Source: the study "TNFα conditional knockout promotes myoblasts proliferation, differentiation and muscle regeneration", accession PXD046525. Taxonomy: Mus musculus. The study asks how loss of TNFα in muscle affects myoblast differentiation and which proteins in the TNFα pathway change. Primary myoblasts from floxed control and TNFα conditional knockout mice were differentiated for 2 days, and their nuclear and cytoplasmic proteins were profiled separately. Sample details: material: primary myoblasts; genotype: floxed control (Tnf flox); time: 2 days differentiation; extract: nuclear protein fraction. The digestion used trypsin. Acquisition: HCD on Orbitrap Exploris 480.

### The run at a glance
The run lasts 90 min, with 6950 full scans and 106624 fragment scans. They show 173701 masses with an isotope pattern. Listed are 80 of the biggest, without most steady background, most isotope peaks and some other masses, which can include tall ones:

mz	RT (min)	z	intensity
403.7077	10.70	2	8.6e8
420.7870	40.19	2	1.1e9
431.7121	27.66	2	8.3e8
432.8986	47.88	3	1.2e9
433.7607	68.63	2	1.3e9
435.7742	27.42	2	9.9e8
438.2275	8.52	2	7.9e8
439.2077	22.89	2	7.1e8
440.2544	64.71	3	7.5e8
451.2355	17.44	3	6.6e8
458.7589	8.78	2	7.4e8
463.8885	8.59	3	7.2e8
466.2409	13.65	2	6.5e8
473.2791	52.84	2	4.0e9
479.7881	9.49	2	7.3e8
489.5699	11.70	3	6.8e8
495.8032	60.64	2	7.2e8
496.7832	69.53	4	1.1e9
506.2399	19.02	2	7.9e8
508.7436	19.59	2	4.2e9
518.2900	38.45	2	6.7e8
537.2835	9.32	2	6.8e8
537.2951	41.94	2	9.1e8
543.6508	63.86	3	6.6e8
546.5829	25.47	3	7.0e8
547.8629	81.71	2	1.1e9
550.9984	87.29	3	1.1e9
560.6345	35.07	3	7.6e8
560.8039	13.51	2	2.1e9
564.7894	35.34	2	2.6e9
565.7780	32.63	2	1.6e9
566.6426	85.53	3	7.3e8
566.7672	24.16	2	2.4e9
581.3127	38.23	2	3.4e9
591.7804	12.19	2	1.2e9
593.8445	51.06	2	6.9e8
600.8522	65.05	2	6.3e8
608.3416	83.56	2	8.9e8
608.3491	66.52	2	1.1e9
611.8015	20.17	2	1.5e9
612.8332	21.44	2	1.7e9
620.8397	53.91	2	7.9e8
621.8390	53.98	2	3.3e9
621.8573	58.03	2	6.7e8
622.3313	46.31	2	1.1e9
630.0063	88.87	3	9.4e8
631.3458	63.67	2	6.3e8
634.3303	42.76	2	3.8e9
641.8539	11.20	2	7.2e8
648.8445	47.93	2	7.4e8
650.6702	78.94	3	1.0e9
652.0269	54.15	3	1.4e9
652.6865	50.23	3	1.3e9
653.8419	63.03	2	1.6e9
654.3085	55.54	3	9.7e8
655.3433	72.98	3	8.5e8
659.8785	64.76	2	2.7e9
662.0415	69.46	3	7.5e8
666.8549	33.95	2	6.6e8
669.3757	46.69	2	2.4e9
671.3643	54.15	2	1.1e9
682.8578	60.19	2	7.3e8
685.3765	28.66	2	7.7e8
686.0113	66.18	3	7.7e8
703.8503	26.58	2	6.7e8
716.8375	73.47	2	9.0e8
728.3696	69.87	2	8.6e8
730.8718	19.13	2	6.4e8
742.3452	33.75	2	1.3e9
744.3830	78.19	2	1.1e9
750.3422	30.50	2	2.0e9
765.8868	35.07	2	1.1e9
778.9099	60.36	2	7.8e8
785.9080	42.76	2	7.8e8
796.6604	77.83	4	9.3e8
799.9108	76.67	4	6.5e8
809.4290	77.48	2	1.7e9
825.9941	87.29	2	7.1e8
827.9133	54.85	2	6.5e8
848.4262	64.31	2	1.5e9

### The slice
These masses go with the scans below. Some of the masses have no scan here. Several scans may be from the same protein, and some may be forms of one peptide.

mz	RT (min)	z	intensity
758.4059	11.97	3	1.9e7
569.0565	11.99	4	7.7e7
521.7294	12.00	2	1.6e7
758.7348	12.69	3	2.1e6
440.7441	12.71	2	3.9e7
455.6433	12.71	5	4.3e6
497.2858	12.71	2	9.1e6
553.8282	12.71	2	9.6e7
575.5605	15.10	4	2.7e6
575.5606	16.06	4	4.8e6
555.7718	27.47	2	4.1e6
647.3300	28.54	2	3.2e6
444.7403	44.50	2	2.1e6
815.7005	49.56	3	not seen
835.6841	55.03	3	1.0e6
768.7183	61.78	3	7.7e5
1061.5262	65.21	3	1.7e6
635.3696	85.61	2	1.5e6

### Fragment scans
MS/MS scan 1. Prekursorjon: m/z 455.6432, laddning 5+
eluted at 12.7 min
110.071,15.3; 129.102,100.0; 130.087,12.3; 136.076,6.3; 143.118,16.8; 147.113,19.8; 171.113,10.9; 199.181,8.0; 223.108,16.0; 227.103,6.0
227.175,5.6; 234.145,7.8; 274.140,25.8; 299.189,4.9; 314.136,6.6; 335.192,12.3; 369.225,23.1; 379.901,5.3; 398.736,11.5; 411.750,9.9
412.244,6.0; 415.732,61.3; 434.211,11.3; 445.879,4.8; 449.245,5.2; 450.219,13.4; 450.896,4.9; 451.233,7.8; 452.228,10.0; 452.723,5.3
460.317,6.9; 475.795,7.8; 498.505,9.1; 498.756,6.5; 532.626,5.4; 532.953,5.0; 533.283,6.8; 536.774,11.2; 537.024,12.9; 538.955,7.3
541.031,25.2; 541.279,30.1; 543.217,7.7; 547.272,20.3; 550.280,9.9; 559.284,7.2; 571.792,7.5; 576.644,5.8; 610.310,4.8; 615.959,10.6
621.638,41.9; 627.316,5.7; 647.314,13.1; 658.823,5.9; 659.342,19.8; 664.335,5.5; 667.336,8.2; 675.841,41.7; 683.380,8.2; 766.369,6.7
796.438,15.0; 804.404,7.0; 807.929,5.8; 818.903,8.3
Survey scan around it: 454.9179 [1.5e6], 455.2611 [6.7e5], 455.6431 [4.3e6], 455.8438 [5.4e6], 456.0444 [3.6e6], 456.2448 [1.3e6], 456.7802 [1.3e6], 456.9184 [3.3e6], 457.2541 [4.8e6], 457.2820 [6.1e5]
Top candidate: LGIKPESAQPHRPTTNPN[+0.9840]TSK
Match confidence: firm
Ion assignments:
ion	m/z
immonium H	110.071
y1-18	129.102
y1-17	130.087
a2	143.118
y1	147.113
b2	171.113
y2	234.145
y5(2+)	274.140
int. PES	314.136
y3	335.192
b8(2+)	398.736
y4	450.219
y12(3+)	450.896
y12(3+) isotope	451.233
y5	547.272
b16(3+)	576.644
y17(3+)	621.638
y11(2+)	627.316
y18(3+)	664.335
y12(2+)	675.841
y15(2+)	818.903

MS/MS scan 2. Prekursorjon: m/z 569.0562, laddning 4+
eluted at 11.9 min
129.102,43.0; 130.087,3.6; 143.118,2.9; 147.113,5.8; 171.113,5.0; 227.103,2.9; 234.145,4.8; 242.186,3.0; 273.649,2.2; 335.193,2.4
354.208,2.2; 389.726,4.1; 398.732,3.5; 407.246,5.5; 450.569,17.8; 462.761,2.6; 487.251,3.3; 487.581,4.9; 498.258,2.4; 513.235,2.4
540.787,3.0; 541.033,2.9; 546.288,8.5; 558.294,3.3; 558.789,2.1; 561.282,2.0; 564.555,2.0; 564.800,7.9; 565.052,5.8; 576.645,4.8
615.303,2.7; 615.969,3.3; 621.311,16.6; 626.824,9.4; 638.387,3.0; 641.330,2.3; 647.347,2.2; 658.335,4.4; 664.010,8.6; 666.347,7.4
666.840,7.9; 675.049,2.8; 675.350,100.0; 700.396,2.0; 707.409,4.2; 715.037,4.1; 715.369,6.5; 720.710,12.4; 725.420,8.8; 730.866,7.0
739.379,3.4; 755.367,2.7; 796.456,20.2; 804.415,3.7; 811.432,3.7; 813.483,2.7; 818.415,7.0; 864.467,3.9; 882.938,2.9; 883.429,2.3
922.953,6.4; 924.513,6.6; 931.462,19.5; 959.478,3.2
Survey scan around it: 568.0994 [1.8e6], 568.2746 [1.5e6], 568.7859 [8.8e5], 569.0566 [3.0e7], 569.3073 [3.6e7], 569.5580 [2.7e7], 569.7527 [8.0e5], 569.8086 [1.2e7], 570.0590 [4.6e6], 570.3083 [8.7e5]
Against scan 1, the neutral mass is about 0.98 Da lighter. The peaks in common include scan 1's b2, b8(2+), b16(3+), y1, y2 and y3. Moved by the same mass, divided by the ion's charge: that scan's y5 to 546.288, y5(2+) to 273.649, y11(2+) to 626.824, y12(2+) to 675.350, y12(3+) to 450.569.
Top candidate: LGIKPESAQPHRPTTNPNTSK
Match confidence: firm
Ion assignments:
ion	m/z
y1-18	129.102
y1-17	130.087
a2	143.118
y1	147.113
b2	171.113
int. PE	227.103
y2	234.145
int. IK	242.186
y5(2+)	273.649
y3	335.193
b7-18(2+)	354.208
b8-18(2+)	389.726
b8(2+)	398.732
y12(3+)	450.569
b9(2+)	462.761
y18(4+)	498.258
y20(4+)	540.787
y20(4+) isotope	541.033
y5	546.288
y10(2+)	558.294
prec-18(4+)	564.555
prec-17(4+)	564.800
prec-17(4+) isotope	565.052
b16(3+)	576.645
y17(3+)	621.311
y11(2+)	626.824
b6	638.387
y18(3+)	664.010
y12-18(2+)	666.347
y12-17(2+)	666.840
y12(2+)	675.350
b7-18	707.409
y20(3+)	720.710
b7	725.420
y13-17(2+)	730.866
y13(2+)	739.379
b8	796.456
y15(2+)	818.415
b16(2+)	864.467
y16(2+)	882.938
y17-17(2+)	922.953
b9	924.513
y17(2+)	931.462
y9	959.478

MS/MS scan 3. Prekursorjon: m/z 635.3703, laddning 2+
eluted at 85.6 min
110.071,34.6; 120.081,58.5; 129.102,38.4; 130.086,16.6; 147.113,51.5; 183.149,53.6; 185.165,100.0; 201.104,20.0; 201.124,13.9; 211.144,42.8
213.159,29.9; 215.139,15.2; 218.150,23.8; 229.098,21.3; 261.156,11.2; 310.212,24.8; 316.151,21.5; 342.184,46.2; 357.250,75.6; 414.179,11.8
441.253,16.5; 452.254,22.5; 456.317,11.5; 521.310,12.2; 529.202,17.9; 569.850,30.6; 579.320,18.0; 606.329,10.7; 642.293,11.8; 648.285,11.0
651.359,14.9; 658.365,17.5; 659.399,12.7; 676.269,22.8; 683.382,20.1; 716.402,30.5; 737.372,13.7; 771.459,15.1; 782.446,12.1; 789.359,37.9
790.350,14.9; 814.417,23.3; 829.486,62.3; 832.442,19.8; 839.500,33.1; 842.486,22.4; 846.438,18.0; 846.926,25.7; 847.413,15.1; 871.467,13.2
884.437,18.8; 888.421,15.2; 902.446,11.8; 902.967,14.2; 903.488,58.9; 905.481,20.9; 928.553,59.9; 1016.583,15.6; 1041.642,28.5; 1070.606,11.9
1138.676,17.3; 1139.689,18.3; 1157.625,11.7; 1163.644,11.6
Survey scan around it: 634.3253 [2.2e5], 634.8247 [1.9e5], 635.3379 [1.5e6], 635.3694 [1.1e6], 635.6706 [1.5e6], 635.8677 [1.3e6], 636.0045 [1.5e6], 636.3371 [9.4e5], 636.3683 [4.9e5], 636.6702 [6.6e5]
Top candidate: MPIVLEMVPLK
Match confidence: firm
Ion assignments:
ion	m/z
y1-18	129.102
y1-17	130.086
y1	147.113
a2	201.104
b2	229.098
int. PIV	310.212
b3	342.184
y3	357.250
b4	441.253
y4	456.317
y10(2+)	569.850
b6	683.382
y6	716.402
b7	814.417
y7	829.486
y8	928.553
y9	1041.642

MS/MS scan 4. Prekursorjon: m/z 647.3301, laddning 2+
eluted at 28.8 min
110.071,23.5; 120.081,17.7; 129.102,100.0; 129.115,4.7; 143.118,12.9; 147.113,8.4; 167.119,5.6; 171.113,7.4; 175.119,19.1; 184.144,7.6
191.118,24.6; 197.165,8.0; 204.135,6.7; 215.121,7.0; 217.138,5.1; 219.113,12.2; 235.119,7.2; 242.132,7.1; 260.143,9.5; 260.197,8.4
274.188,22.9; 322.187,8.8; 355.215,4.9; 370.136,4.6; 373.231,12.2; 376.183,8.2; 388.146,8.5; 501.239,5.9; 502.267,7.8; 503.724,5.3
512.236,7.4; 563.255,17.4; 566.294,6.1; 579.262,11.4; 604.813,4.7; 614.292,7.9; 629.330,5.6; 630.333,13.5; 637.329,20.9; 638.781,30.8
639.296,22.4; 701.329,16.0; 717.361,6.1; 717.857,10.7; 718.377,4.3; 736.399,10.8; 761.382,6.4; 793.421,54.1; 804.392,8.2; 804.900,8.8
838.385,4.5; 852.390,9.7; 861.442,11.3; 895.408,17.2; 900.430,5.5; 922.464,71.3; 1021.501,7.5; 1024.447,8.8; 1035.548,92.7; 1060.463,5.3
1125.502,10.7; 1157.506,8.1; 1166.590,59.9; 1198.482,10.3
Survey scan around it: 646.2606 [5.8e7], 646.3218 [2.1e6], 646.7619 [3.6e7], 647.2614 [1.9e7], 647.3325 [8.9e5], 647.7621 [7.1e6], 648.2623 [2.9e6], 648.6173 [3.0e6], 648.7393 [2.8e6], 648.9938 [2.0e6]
Top candidate: no reliable match

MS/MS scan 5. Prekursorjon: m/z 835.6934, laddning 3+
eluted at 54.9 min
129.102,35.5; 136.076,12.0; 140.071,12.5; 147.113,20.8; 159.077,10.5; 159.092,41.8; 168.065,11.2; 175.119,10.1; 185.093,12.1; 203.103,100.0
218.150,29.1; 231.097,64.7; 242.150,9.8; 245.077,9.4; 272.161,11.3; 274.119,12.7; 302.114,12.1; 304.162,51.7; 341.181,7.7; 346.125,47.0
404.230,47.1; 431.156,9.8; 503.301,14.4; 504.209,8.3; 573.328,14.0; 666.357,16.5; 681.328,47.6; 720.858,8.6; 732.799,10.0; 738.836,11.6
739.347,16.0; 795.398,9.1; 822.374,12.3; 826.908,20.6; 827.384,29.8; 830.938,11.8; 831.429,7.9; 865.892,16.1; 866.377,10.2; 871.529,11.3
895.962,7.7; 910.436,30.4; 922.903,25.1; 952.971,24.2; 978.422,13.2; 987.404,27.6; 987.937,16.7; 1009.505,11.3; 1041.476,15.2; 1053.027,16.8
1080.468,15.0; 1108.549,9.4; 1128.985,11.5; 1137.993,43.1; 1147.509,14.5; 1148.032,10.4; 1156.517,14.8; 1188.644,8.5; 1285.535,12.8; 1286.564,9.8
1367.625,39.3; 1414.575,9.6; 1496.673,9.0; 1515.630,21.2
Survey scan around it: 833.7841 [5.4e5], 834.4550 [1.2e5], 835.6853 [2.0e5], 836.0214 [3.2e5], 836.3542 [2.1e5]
Top candidate: TEDWENSKTEEDMDEYVWAK
Match confidence: good
Ion assignments:
ion	m/z
y1-18	129.102
immonium Y	136.076
y1	147.113
immonium W	159.092
a2	203.103
y2	218.150
b2	231.097
int. ED	245.077
int. DW-28	274.119
int. DW	302.114
b3	346.125
y3	404.230
int. EDW	431.156
y4	503.301
y5	666.357
b12(2+)	732.799
y6	795.398
y13(2+)	822.374
y14(2+)	865.892
y7	910.436
y15(2+)	922.903
y16-18(2+)	978.422
y8	1041.476
y17(2+)	1080.468
y18-18(2+)	1128.985
y18(2+)	1137.993
y9	1156.517
y10	1285.535
y11	1414.575
y12	1515.630

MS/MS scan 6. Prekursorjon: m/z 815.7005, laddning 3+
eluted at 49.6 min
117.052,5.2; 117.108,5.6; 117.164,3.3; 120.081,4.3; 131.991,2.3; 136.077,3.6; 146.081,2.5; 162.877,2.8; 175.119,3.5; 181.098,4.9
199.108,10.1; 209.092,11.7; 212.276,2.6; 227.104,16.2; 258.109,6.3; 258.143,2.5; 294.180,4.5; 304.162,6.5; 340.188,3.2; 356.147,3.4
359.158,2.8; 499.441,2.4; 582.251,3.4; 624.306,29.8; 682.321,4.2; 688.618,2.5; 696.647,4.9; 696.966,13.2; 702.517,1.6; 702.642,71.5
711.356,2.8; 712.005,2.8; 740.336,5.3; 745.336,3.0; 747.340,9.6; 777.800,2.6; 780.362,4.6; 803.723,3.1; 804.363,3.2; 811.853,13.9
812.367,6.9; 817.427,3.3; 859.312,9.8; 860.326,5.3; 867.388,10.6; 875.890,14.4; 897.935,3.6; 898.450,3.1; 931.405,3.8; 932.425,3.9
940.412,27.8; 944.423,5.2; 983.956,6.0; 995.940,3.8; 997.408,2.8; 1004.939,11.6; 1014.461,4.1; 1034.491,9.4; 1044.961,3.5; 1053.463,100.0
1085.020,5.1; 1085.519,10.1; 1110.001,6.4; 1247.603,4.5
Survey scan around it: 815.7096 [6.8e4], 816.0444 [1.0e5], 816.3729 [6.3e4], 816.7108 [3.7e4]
Top candidate: EPIPEEQEMDFRPVEEGEER
Match confidence: firm
Ion assignments:
ion	m/z
immonium F	120.081
y1	175.119
a2	199.108
b2-18	209.092
b2	227.104
int. EQ	258.109
y2	304.162
b3	340.188
int. PEE	356.147
y10(2+)	624.306
y17(3+)	702.642
y18(3+)	740.336
y12(2+)	747.340
y13(2+)	811.853
y14(2+)	875.890
y15-18(2+)	931.405
y15(2+)	940.412
y16(2+)	1004.939
y17(2+)	1053.463
y18(2+)	1110.001
y10	1247.603

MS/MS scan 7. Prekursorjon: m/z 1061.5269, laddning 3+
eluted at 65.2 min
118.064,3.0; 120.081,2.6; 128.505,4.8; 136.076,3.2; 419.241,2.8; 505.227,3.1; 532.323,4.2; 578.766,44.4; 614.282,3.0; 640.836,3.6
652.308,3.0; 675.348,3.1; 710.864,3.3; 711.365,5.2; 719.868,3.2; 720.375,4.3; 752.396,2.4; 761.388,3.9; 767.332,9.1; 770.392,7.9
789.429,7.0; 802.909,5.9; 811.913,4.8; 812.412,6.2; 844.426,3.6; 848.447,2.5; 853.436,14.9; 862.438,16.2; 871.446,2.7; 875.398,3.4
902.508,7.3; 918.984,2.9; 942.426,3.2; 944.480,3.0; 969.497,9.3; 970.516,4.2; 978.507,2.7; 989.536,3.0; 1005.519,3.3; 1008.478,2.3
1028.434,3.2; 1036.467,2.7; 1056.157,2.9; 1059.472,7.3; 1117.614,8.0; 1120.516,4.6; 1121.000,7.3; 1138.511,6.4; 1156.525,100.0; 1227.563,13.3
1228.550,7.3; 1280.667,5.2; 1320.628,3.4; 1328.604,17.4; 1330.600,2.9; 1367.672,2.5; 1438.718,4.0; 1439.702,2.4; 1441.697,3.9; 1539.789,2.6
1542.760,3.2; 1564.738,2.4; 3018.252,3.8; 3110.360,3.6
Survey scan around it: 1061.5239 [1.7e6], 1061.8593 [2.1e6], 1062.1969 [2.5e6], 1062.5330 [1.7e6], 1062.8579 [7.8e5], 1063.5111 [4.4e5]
Top candidate: PAHILQEISGAYSATTTITAPPSGGQQN[+0.9840]GGEK
Match confidence: good
Ion assignments:
ion	m/z
immonium Y	136.076
b4	419.241
y5	505.227
b5	532.323
y12(2+)	578.766
y13(2+)	614.282
b12(2+)	640.836
b13-18(2+)	675.348
b14-18(2+)	710.864
b14-17(2+)	711.365
b14(2+)	719.868
b14(2+) isotope	720.375
b15-18(2+)	761.388
b15(2+)	770.392
b7	789.429
b16-18(2+)	811.913
b16-17(2+)	812.412
b17-18(2+)	862.438
b17(2+)	871.446
y9	875.398
b8	902.508
b18-18(2+)	918.984
b19-18(2+)	969.497
b19(2+)	978.507
b9	989.536
b20-17(2+)	1005.519
y11	1059.472
b11	1117.614
y12-18	1138.511
y12	1156.525
y13	1227.563
b12	1280.667
y14	1328.604
b13	1367.672
b14	1438.718
y15	1441.697
b15	1539.789
y16	1542.760

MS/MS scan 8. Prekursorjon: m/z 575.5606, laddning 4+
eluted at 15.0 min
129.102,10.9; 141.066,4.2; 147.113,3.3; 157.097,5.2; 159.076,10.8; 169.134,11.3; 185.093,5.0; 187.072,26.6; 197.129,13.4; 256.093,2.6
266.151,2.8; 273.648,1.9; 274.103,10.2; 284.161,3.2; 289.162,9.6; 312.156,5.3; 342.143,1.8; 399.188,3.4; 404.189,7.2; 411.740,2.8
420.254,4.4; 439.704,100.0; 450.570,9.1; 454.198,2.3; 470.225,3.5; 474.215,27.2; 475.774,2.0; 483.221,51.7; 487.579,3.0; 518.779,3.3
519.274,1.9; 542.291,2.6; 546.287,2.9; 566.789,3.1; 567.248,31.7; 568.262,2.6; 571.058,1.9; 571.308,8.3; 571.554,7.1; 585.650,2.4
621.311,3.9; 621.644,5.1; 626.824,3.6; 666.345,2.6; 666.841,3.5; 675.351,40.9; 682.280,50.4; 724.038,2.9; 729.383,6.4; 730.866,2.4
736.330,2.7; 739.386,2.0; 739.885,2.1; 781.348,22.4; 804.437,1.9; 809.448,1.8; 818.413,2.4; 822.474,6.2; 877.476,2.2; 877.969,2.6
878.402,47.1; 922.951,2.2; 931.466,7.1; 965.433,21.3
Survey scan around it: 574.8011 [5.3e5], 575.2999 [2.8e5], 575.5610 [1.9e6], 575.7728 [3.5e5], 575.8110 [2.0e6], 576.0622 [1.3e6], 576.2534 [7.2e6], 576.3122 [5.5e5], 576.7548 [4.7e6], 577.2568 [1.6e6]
Top candidate: [+26.0157]-LGIKPESAQPHRPTTNPNTSK
Match confidence: speculative
Ion assignments:
ion	m/z
y1-18	129.102
y1	147.113
a2	169.134
b2	197.129
y5(2+)	273.648
b8(2+)	411.740
y12(3+)	450.570
b9(2+)	475.774
y5	546.287
prec-18(4+)	571.058
prec-17(4+)	571.308
prec-17(4+) isotope	571.554
y17(3+)	621.311
y17(3+) isotope	621.644
y11(2+)	626.824
y12-18(2+)	666.345
y12-17(2+)	666.841
y12(2+)	675.351
y13-17(2+)	730.866
y13(2+)	739.386
y13(2+) isotope	739.885
y15(2+)	818.413
b8	822.474
b16(2+)	877.476
y17-17(2+)	922.951
y17(2+)	931.466

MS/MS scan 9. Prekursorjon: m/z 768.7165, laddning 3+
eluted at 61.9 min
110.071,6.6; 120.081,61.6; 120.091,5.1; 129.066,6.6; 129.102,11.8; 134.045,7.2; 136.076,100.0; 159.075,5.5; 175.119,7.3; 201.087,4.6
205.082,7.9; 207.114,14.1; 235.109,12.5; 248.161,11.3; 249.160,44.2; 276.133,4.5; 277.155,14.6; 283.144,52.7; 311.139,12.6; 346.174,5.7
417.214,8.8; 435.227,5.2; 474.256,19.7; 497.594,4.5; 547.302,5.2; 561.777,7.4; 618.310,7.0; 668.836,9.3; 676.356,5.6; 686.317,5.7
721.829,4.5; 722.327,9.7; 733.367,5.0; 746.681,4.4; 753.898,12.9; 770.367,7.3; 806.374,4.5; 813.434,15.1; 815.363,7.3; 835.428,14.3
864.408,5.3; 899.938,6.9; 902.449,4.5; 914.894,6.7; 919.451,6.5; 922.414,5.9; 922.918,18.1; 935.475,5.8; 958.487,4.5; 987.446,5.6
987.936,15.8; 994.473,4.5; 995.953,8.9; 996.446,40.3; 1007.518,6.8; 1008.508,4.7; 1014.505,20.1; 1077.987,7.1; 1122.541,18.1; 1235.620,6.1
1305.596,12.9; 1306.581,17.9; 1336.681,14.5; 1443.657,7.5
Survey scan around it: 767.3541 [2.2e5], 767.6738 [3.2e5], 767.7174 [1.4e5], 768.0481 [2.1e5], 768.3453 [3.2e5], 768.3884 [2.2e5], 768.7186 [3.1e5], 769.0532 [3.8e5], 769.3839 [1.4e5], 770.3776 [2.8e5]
Top candidate: YLSAAEYGITIN[+0.9840]GHPEIPETK
Match confidence: firm
Ion assignments:
ion	m/z
immonium H	110.071
y1-18	129.102
immonium Y	136.076
int. SA	159.075
int. AE	201.087
y2	248.161
a2	249.160
b2	277.155
b3-18	346.174
b4-18	417.214
b4	435.227
y4	474.256
y10(2+)	561.777
y11(2+)	618.310
y12(2+)	668.836
y14(2+)	753.898
y7	813.434
y15(2+)	835.428
y16(2+)	899.938
y17(2+)	935.475
y9	1007.518
y19(2+)	1014.505
y10	1122.541
y11	1235.620
y12	1336.681

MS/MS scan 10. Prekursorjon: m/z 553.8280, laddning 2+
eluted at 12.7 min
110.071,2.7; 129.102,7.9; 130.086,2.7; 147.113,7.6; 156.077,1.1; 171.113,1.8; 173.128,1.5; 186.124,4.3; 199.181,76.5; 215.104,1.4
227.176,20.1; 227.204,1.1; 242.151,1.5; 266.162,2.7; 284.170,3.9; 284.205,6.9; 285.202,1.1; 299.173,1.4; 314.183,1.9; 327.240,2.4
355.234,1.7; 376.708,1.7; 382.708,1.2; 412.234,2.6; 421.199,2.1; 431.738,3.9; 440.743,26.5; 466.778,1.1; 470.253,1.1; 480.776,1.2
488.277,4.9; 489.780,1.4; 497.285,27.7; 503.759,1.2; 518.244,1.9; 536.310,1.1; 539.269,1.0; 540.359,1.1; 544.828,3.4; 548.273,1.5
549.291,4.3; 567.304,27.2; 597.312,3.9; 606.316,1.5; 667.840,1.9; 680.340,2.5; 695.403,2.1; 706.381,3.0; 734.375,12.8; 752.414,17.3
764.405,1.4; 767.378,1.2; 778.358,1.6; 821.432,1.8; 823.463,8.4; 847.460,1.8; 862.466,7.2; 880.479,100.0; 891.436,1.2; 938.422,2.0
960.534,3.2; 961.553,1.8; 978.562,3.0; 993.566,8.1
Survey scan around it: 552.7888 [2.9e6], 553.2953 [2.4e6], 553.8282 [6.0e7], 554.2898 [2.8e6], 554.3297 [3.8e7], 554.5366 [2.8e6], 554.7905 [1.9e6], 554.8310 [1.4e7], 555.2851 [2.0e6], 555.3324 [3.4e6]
Top candidate: IIGAGKPWHK
Match confidence: firm
Ion assignments:
ion	m/z
immonium H	110.071
y1-18	129.102
y1-17	130.086
y1	147.113
int. IG	171.113
int. GK	186.124
a2	199.181
b2	227.176
int. IGA	242.151
y2-18	266.162
y2	284.170
int. IGAG	299.173
int. GAGK	314.183
a4	327.240
b4	355.234
y6(2+)	376.708
y7(2+)	412.234
int. PWH	421.199
y8(2+)	440.743
y3	470.253
b9(2+)	480.776
y9(2+)	497.285
b6	540.359
prec-18(2+)	544.828
y4-18	549.291
y4	567.304
y5	695.403
y6	752.414
y7	823.463
y8	880.479
b9	960.534
y9	993.566

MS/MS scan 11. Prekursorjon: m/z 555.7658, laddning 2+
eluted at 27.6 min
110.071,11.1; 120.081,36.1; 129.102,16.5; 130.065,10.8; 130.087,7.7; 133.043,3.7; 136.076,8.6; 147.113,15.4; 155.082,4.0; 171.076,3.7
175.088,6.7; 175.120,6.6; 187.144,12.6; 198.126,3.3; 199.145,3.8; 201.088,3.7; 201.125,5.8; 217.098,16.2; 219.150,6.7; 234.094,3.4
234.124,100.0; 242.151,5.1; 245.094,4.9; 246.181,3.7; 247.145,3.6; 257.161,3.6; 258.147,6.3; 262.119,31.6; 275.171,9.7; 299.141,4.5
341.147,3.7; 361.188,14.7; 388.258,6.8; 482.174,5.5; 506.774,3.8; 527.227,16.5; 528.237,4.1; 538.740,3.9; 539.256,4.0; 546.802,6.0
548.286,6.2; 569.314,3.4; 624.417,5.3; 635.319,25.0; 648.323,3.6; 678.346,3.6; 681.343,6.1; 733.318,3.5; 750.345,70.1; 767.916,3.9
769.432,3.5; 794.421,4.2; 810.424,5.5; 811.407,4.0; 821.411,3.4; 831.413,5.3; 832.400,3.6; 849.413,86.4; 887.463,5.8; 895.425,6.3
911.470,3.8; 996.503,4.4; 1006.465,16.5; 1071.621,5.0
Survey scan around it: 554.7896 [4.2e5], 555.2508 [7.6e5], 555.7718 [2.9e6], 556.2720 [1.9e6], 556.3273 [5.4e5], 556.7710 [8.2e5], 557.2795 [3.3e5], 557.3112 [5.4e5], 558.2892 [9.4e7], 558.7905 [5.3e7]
Top candidate: NFVDSC[+57.0215]LQK
Match confidence: firm
Ion assignments:
ion	m/z
immonium F	120.081
y1-18	129.102
y1-17	130.087
immonium C(cam)	133.043
y1	147.113
int. FV-28	219.150
a2	234.124
int. LQ	242.151
b2-17	245.094
int. FV	247.145
y2-18	257.161
y2-17	258.147
b2	262.119
y2	275.171
b3	361.188
y3	388.258
y4	548.286
y5	635.319
y6-17	733.318
y6	750.345
y7	849.413

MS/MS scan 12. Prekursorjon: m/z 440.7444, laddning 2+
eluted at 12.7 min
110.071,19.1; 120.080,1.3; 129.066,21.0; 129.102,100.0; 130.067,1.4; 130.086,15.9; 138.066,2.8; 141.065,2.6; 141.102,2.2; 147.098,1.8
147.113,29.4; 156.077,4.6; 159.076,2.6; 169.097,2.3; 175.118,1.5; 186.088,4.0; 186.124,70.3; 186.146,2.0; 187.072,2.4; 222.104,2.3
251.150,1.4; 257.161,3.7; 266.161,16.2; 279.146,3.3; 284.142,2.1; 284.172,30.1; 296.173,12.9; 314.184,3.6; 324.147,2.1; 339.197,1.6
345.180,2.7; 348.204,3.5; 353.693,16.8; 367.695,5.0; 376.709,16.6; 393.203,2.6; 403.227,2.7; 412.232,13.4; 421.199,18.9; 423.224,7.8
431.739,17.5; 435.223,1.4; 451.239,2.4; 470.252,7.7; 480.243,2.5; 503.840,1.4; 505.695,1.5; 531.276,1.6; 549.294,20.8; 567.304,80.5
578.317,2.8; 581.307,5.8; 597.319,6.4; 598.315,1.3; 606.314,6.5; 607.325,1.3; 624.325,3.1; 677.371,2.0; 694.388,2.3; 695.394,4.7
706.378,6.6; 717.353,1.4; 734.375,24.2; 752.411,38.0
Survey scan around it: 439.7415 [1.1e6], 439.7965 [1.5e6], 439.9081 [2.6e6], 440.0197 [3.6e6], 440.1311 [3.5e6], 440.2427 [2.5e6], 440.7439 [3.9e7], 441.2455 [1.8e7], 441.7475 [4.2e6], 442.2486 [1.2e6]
Relative to scan 10, this peptide measures about 226.17 Da lighter. The two peak together, so the shorter may have broken off the longer in the ion source. Shared peaks include scan 10's y1, y2, y3, y4, y5, y6(2+) and y7(2+). Shifted by that mass, divided by the ion's charge: that scan's b4 to 129.066 (b2 here), b6 to 314.184 (b4 here), b9 to 734.375 (b7 here), b9(2+) to 367.695 (b7(2+) here).
Top candidate: GAGKPWHK
Match confidence: firm
Ion assignments:
ion	m/z
immonium H	110.071
b2	129.066
y1-18	129.102
y1-17	130.086
y1	147.113
b3	186.088
int. GK	186.124
int. AGK	257.161
y2-18	266.161
int. PW	284.142
y2	284.172
b4-18	296.173
b4	314.184
int. WH	324.147
y5(2+)	348.204
b7(2+)	367.695
y6(2+)	376.709
y7(2+)	412.232
int. PWH	421.199
prec-18(2+)	431.739
y3	470.252
y4-18	549.294
y4	567.304
b6	597.319
y5	695.394
a7	706.378
b7-17	717.353
b7	734.375

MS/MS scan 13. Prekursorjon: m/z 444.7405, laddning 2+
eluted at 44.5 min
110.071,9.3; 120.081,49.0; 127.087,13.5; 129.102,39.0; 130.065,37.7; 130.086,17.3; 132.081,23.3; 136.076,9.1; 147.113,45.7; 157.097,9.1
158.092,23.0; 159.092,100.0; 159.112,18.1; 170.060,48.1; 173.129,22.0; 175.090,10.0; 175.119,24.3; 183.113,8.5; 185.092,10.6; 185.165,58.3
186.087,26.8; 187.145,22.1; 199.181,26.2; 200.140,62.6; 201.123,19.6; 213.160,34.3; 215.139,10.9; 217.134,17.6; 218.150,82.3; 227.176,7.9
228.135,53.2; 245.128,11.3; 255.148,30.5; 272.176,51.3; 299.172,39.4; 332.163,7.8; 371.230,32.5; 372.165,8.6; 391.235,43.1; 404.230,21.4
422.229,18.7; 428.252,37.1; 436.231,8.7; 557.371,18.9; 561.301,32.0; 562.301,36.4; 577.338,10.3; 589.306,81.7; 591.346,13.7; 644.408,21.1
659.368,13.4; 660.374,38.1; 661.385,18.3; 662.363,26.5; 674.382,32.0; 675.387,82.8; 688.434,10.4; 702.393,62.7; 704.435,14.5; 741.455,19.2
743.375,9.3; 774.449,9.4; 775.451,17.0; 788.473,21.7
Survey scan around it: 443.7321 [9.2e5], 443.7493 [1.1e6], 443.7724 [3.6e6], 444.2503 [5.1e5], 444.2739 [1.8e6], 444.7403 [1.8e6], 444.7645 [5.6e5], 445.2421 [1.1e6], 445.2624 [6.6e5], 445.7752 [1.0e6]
Top candidate: WLGQWAK
Match confidence: firm
Ion assignments:
ion	m/z
y1-18	129.102
y1-17	130.086
y1	147.113
immonium W	159.092
y2-18	200.140
y2-17	201.123
y2	218.150
a2	272.176
int. LGQ	299.172
int. GQW	372.165
y3	404.230
prec-17(2+)	436.231
y5	589.306
y6	702.393

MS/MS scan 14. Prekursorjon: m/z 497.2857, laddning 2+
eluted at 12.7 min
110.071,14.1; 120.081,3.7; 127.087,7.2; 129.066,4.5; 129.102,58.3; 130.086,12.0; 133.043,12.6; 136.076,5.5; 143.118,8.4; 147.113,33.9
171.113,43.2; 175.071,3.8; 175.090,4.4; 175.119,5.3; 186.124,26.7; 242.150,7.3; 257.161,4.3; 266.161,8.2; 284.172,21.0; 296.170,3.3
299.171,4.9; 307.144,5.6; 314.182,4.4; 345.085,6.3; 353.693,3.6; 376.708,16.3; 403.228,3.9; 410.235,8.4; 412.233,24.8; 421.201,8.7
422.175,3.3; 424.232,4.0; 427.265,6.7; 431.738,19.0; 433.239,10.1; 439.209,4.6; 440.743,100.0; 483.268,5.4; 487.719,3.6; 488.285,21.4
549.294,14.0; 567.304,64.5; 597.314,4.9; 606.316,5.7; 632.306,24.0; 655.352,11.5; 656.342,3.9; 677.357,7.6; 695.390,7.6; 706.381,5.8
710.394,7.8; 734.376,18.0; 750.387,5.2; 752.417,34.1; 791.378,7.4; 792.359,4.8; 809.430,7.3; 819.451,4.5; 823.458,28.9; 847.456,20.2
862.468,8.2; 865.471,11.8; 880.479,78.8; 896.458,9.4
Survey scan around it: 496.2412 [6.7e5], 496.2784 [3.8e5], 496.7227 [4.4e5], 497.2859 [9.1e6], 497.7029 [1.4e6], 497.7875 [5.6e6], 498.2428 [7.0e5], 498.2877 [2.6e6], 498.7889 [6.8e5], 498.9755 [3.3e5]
Compared with scan 12, the neutral mass is about 113.08 Da heavier. The two peak together, so the shorter may have broken off the longer in the ion source. Shared peaks include scan 12's y1, y2, y4 and y7(2+). Moved by the same mass: that scan's b2 to 242.150 (b3 here), b3 to 299.171 (b4 here), b4 to 427.265 (b5 here), b6 to 710.394 (b7 here), b7 to 847.456 (b8 here).
Top candidate: IGAGKPWHK
Match confidence: firm
Ion assignments:
ion	m/z
immonium H	110.071
int. GA	129.066
y1-18	129.102
y1-17	130.086
a2	143.118
y1	147.113
b2	171.113
int. GK	186.124
b3	242.150
int. AGK	257.161
y2-18	266.161
y2	284.172
b4	299.171
int. GAGK	314.182
b5-17	410.235
y7(2+)	412.233
int. PWH	421.201
b8(2+)	424.232
b5	427.265
y8(2+)	440.743
prec-18(2+)	488.285
y4-18	549.294
y4	567.304
b7	710.394
y6	752.417
y7	823.458
b8	847.456
y8	880.479

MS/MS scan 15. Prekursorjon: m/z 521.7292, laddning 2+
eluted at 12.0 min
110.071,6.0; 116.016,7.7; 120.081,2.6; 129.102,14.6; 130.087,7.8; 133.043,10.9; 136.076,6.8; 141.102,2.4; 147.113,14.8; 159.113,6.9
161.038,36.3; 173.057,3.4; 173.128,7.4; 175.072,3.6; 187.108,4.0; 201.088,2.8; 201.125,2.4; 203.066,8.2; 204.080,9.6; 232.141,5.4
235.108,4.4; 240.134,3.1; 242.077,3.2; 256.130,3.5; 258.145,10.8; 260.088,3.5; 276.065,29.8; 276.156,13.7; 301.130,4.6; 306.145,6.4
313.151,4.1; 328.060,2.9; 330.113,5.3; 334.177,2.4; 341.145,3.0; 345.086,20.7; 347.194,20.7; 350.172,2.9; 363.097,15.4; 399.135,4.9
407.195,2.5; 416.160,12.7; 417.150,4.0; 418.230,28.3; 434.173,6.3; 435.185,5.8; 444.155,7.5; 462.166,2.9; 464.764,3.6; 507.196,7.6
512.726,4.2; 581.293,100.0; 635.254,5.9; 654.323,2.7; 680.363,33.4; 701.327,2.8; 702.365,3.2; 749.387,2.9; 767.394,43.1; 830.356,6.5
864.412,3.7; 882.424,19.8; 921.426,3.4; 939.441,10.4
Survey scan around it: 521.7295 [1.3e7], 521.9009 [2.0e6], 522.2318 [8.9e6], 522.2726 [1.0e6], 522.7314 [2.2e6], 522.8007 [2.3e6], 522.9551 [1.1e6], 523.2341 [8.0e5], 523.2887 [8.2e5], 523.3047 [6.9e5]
Top candidate: CGDSVYAAEK
Match confidence: firm
Ion assignments:
ion	m/z
y1-18	129.102
y1-17	130.087
a2	133.043
immonium Y	136.076
y1	147.113
int. SV-28	159.113
b2	161.038
int. GD	173.057
int. DS-28	175.072
int. SV	187.108
int. AE	201.088
int. DS	203.066
int. YA	235.108
int. GDS-18	242.077
y2-18	258.145
int. GDS	260.088
b3	276.065
y2	276.156
int. YAA	306.145
int. VYA	334.177
b4-18	345.086
y3	347.194
int. SVY	350.172
b4	363.097
y4	418.230
a5	434.173
int. YAAE	435.185
b5-18	444.155
b5	462.166
prec-18(2+)	512.726
y5	581.293
y6	680.363
y7-18	749.387
y7	767.394
y8-18	864.412
y8	882.424
y9-18	921.426
y9	939.441

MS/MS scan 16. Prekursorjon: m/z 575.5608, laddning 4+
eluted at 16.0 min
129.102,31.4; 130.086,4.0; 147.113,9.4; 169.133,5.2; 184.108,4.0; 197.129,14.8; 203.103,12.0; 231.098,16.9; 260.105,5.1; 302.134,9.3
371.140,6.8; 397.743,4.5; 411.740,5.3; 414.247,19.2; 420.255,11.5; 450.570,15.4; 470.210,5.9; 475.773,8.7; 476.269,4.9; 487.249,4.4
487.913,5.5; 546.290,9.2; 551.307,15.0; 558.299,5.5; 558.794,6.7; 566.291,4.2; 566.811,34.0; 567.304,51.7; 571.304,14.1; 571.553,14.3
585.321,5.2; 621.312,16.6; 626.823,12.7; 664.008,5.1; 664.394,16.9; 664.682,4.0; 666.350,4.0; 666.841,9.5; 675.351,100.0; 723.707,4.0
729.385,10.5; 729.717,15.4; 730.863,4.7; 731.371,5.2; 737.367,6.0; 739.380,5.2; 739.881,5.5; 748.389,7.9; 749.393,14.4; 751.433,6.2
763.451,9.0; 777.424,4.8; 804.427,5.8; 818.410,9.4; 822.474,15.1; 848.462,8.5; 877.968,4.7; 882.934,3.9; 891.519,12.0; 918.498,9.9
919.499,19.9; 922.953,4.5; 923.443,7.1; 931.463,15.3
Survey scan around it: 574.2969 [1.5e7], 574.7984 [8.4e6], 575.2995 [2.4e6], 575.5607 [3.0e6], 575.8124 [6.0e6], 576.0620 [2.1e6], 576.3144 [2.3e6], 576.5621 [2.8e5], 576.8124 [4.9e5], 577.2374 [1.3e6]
Relative to scan 2, the neutral mass is about 26.02 Da heavier. The peaks in common include scan 2's y12(2+), y12(3+), y13(2+), y15(2+), y16(2+), y17(2+), y17(3+) and y18(3+). Shifted by that mass, divided by the ion's charge: scan 2's b2 to 197.129, b7 to 751.433, b8 to 822.474, b8(2+) to 411.740, b9(2+) to 475.773.
Top candidate: [+26.0157]-LGIKPESAQPHRPTTNPNTSK
Match confidence: tentative
Ion assignments:
ion	m/z
y1-18	129.102
y1-17	130.086
y1	147.113
a2	169.133
b2	197.129
int. TT	203.103
b8(2+)	411.740
y12(3+)	450.570
b9(2+)	475.773
y5	546.290
y10(2+)	558.299
prec-17(4+)	571.304
prec-17(4+) isotope	571.553
b16(3+)	585.321
y17(3+)	621.312
y11(2+)	626.823
y18(3+)	664.008
y12-18(2+)	666.350
y12-17(2+)	666.841
y12(2+)	675.351
y13-17(2+)	730.863
y13-17(2+) isotope	731.371
y13(2+)	739.380
y13(2+) isotope	739.881
b7	751.433
y15(2+)	818.410
b8	822.474
y16(2+)	882.934
y17-17(2+)	922.953
y17(2+)	931.463

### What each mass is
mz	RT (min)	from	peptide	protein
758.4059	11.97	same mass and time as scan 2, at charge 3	LGIKPESAQPHRPTTNPNTSK	Csrp2
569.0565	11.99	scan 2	LGIKPESAQPHRPTTNPNTSK	Csrp2
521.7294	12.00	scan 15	CGDSVYAAEK	Csrp2
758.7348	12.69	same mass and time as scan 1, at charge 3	LGIKPESAQPHRPTTNPN[+0.9840]TSK	Csrp2
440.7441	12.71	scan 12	GAGKPWHK	Csrp2
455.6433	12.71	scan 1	LGIKPESAQPHRPTTNPN[+0.9840]TSK	Csrp2
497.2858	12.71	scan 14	IGAGKPWHK	Csrp2
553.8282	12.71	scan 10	IIGAGKPWHK	Csrp2
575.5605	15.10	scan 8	[+26.0157]-LGIKPESAQPHRPTTNPNTSK (only a guess)	Csrp2, if the peptide is right
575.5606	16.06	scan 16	[+26.0157]-LGIKPESAQPHRPTTNPNTSK (uncertain)	Csrp2, if the peptide is right
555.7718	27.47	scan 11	NFVDSC[+57.0215]LQK	Taok1 (or a close relative)
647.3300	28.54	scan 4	no label	-
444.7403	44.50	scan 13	WLGQWAK	Afap1l2
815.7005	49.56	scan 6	EPIPEEQEMDFRPVEEGEER	Gigyf2
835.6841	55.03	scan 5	TEDWENSKTEEDMDEYVWAK	Mrps35
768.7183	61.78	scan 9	YLSAAEYGITIN[+0.9840]GHPEIPETK	Afap1l2
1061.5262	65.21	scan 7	PAHILQEISGAYSATTTITAPPSGGQQN[+0.9840]GGEK	Scd2
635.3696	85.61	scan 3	MPIVLEMVPLK	Mtco2

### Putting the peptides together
- Scans 1, 2, 10, 12, 14 and 15: 5 peptides of Cysteine and glycine-rich protein 2 (Csrp2, P97314). These scans cover residues 88-108 and 122-141 of its 193 residues. Scans 8 and 16 may belong here too.
- Scans 9 and 13: 2 peptides of Actin filament-associated protein 1-like 2 (Afap1l2, Q5DTU0). These scans cover residues 187-193 and 301-321 of its 825 residues.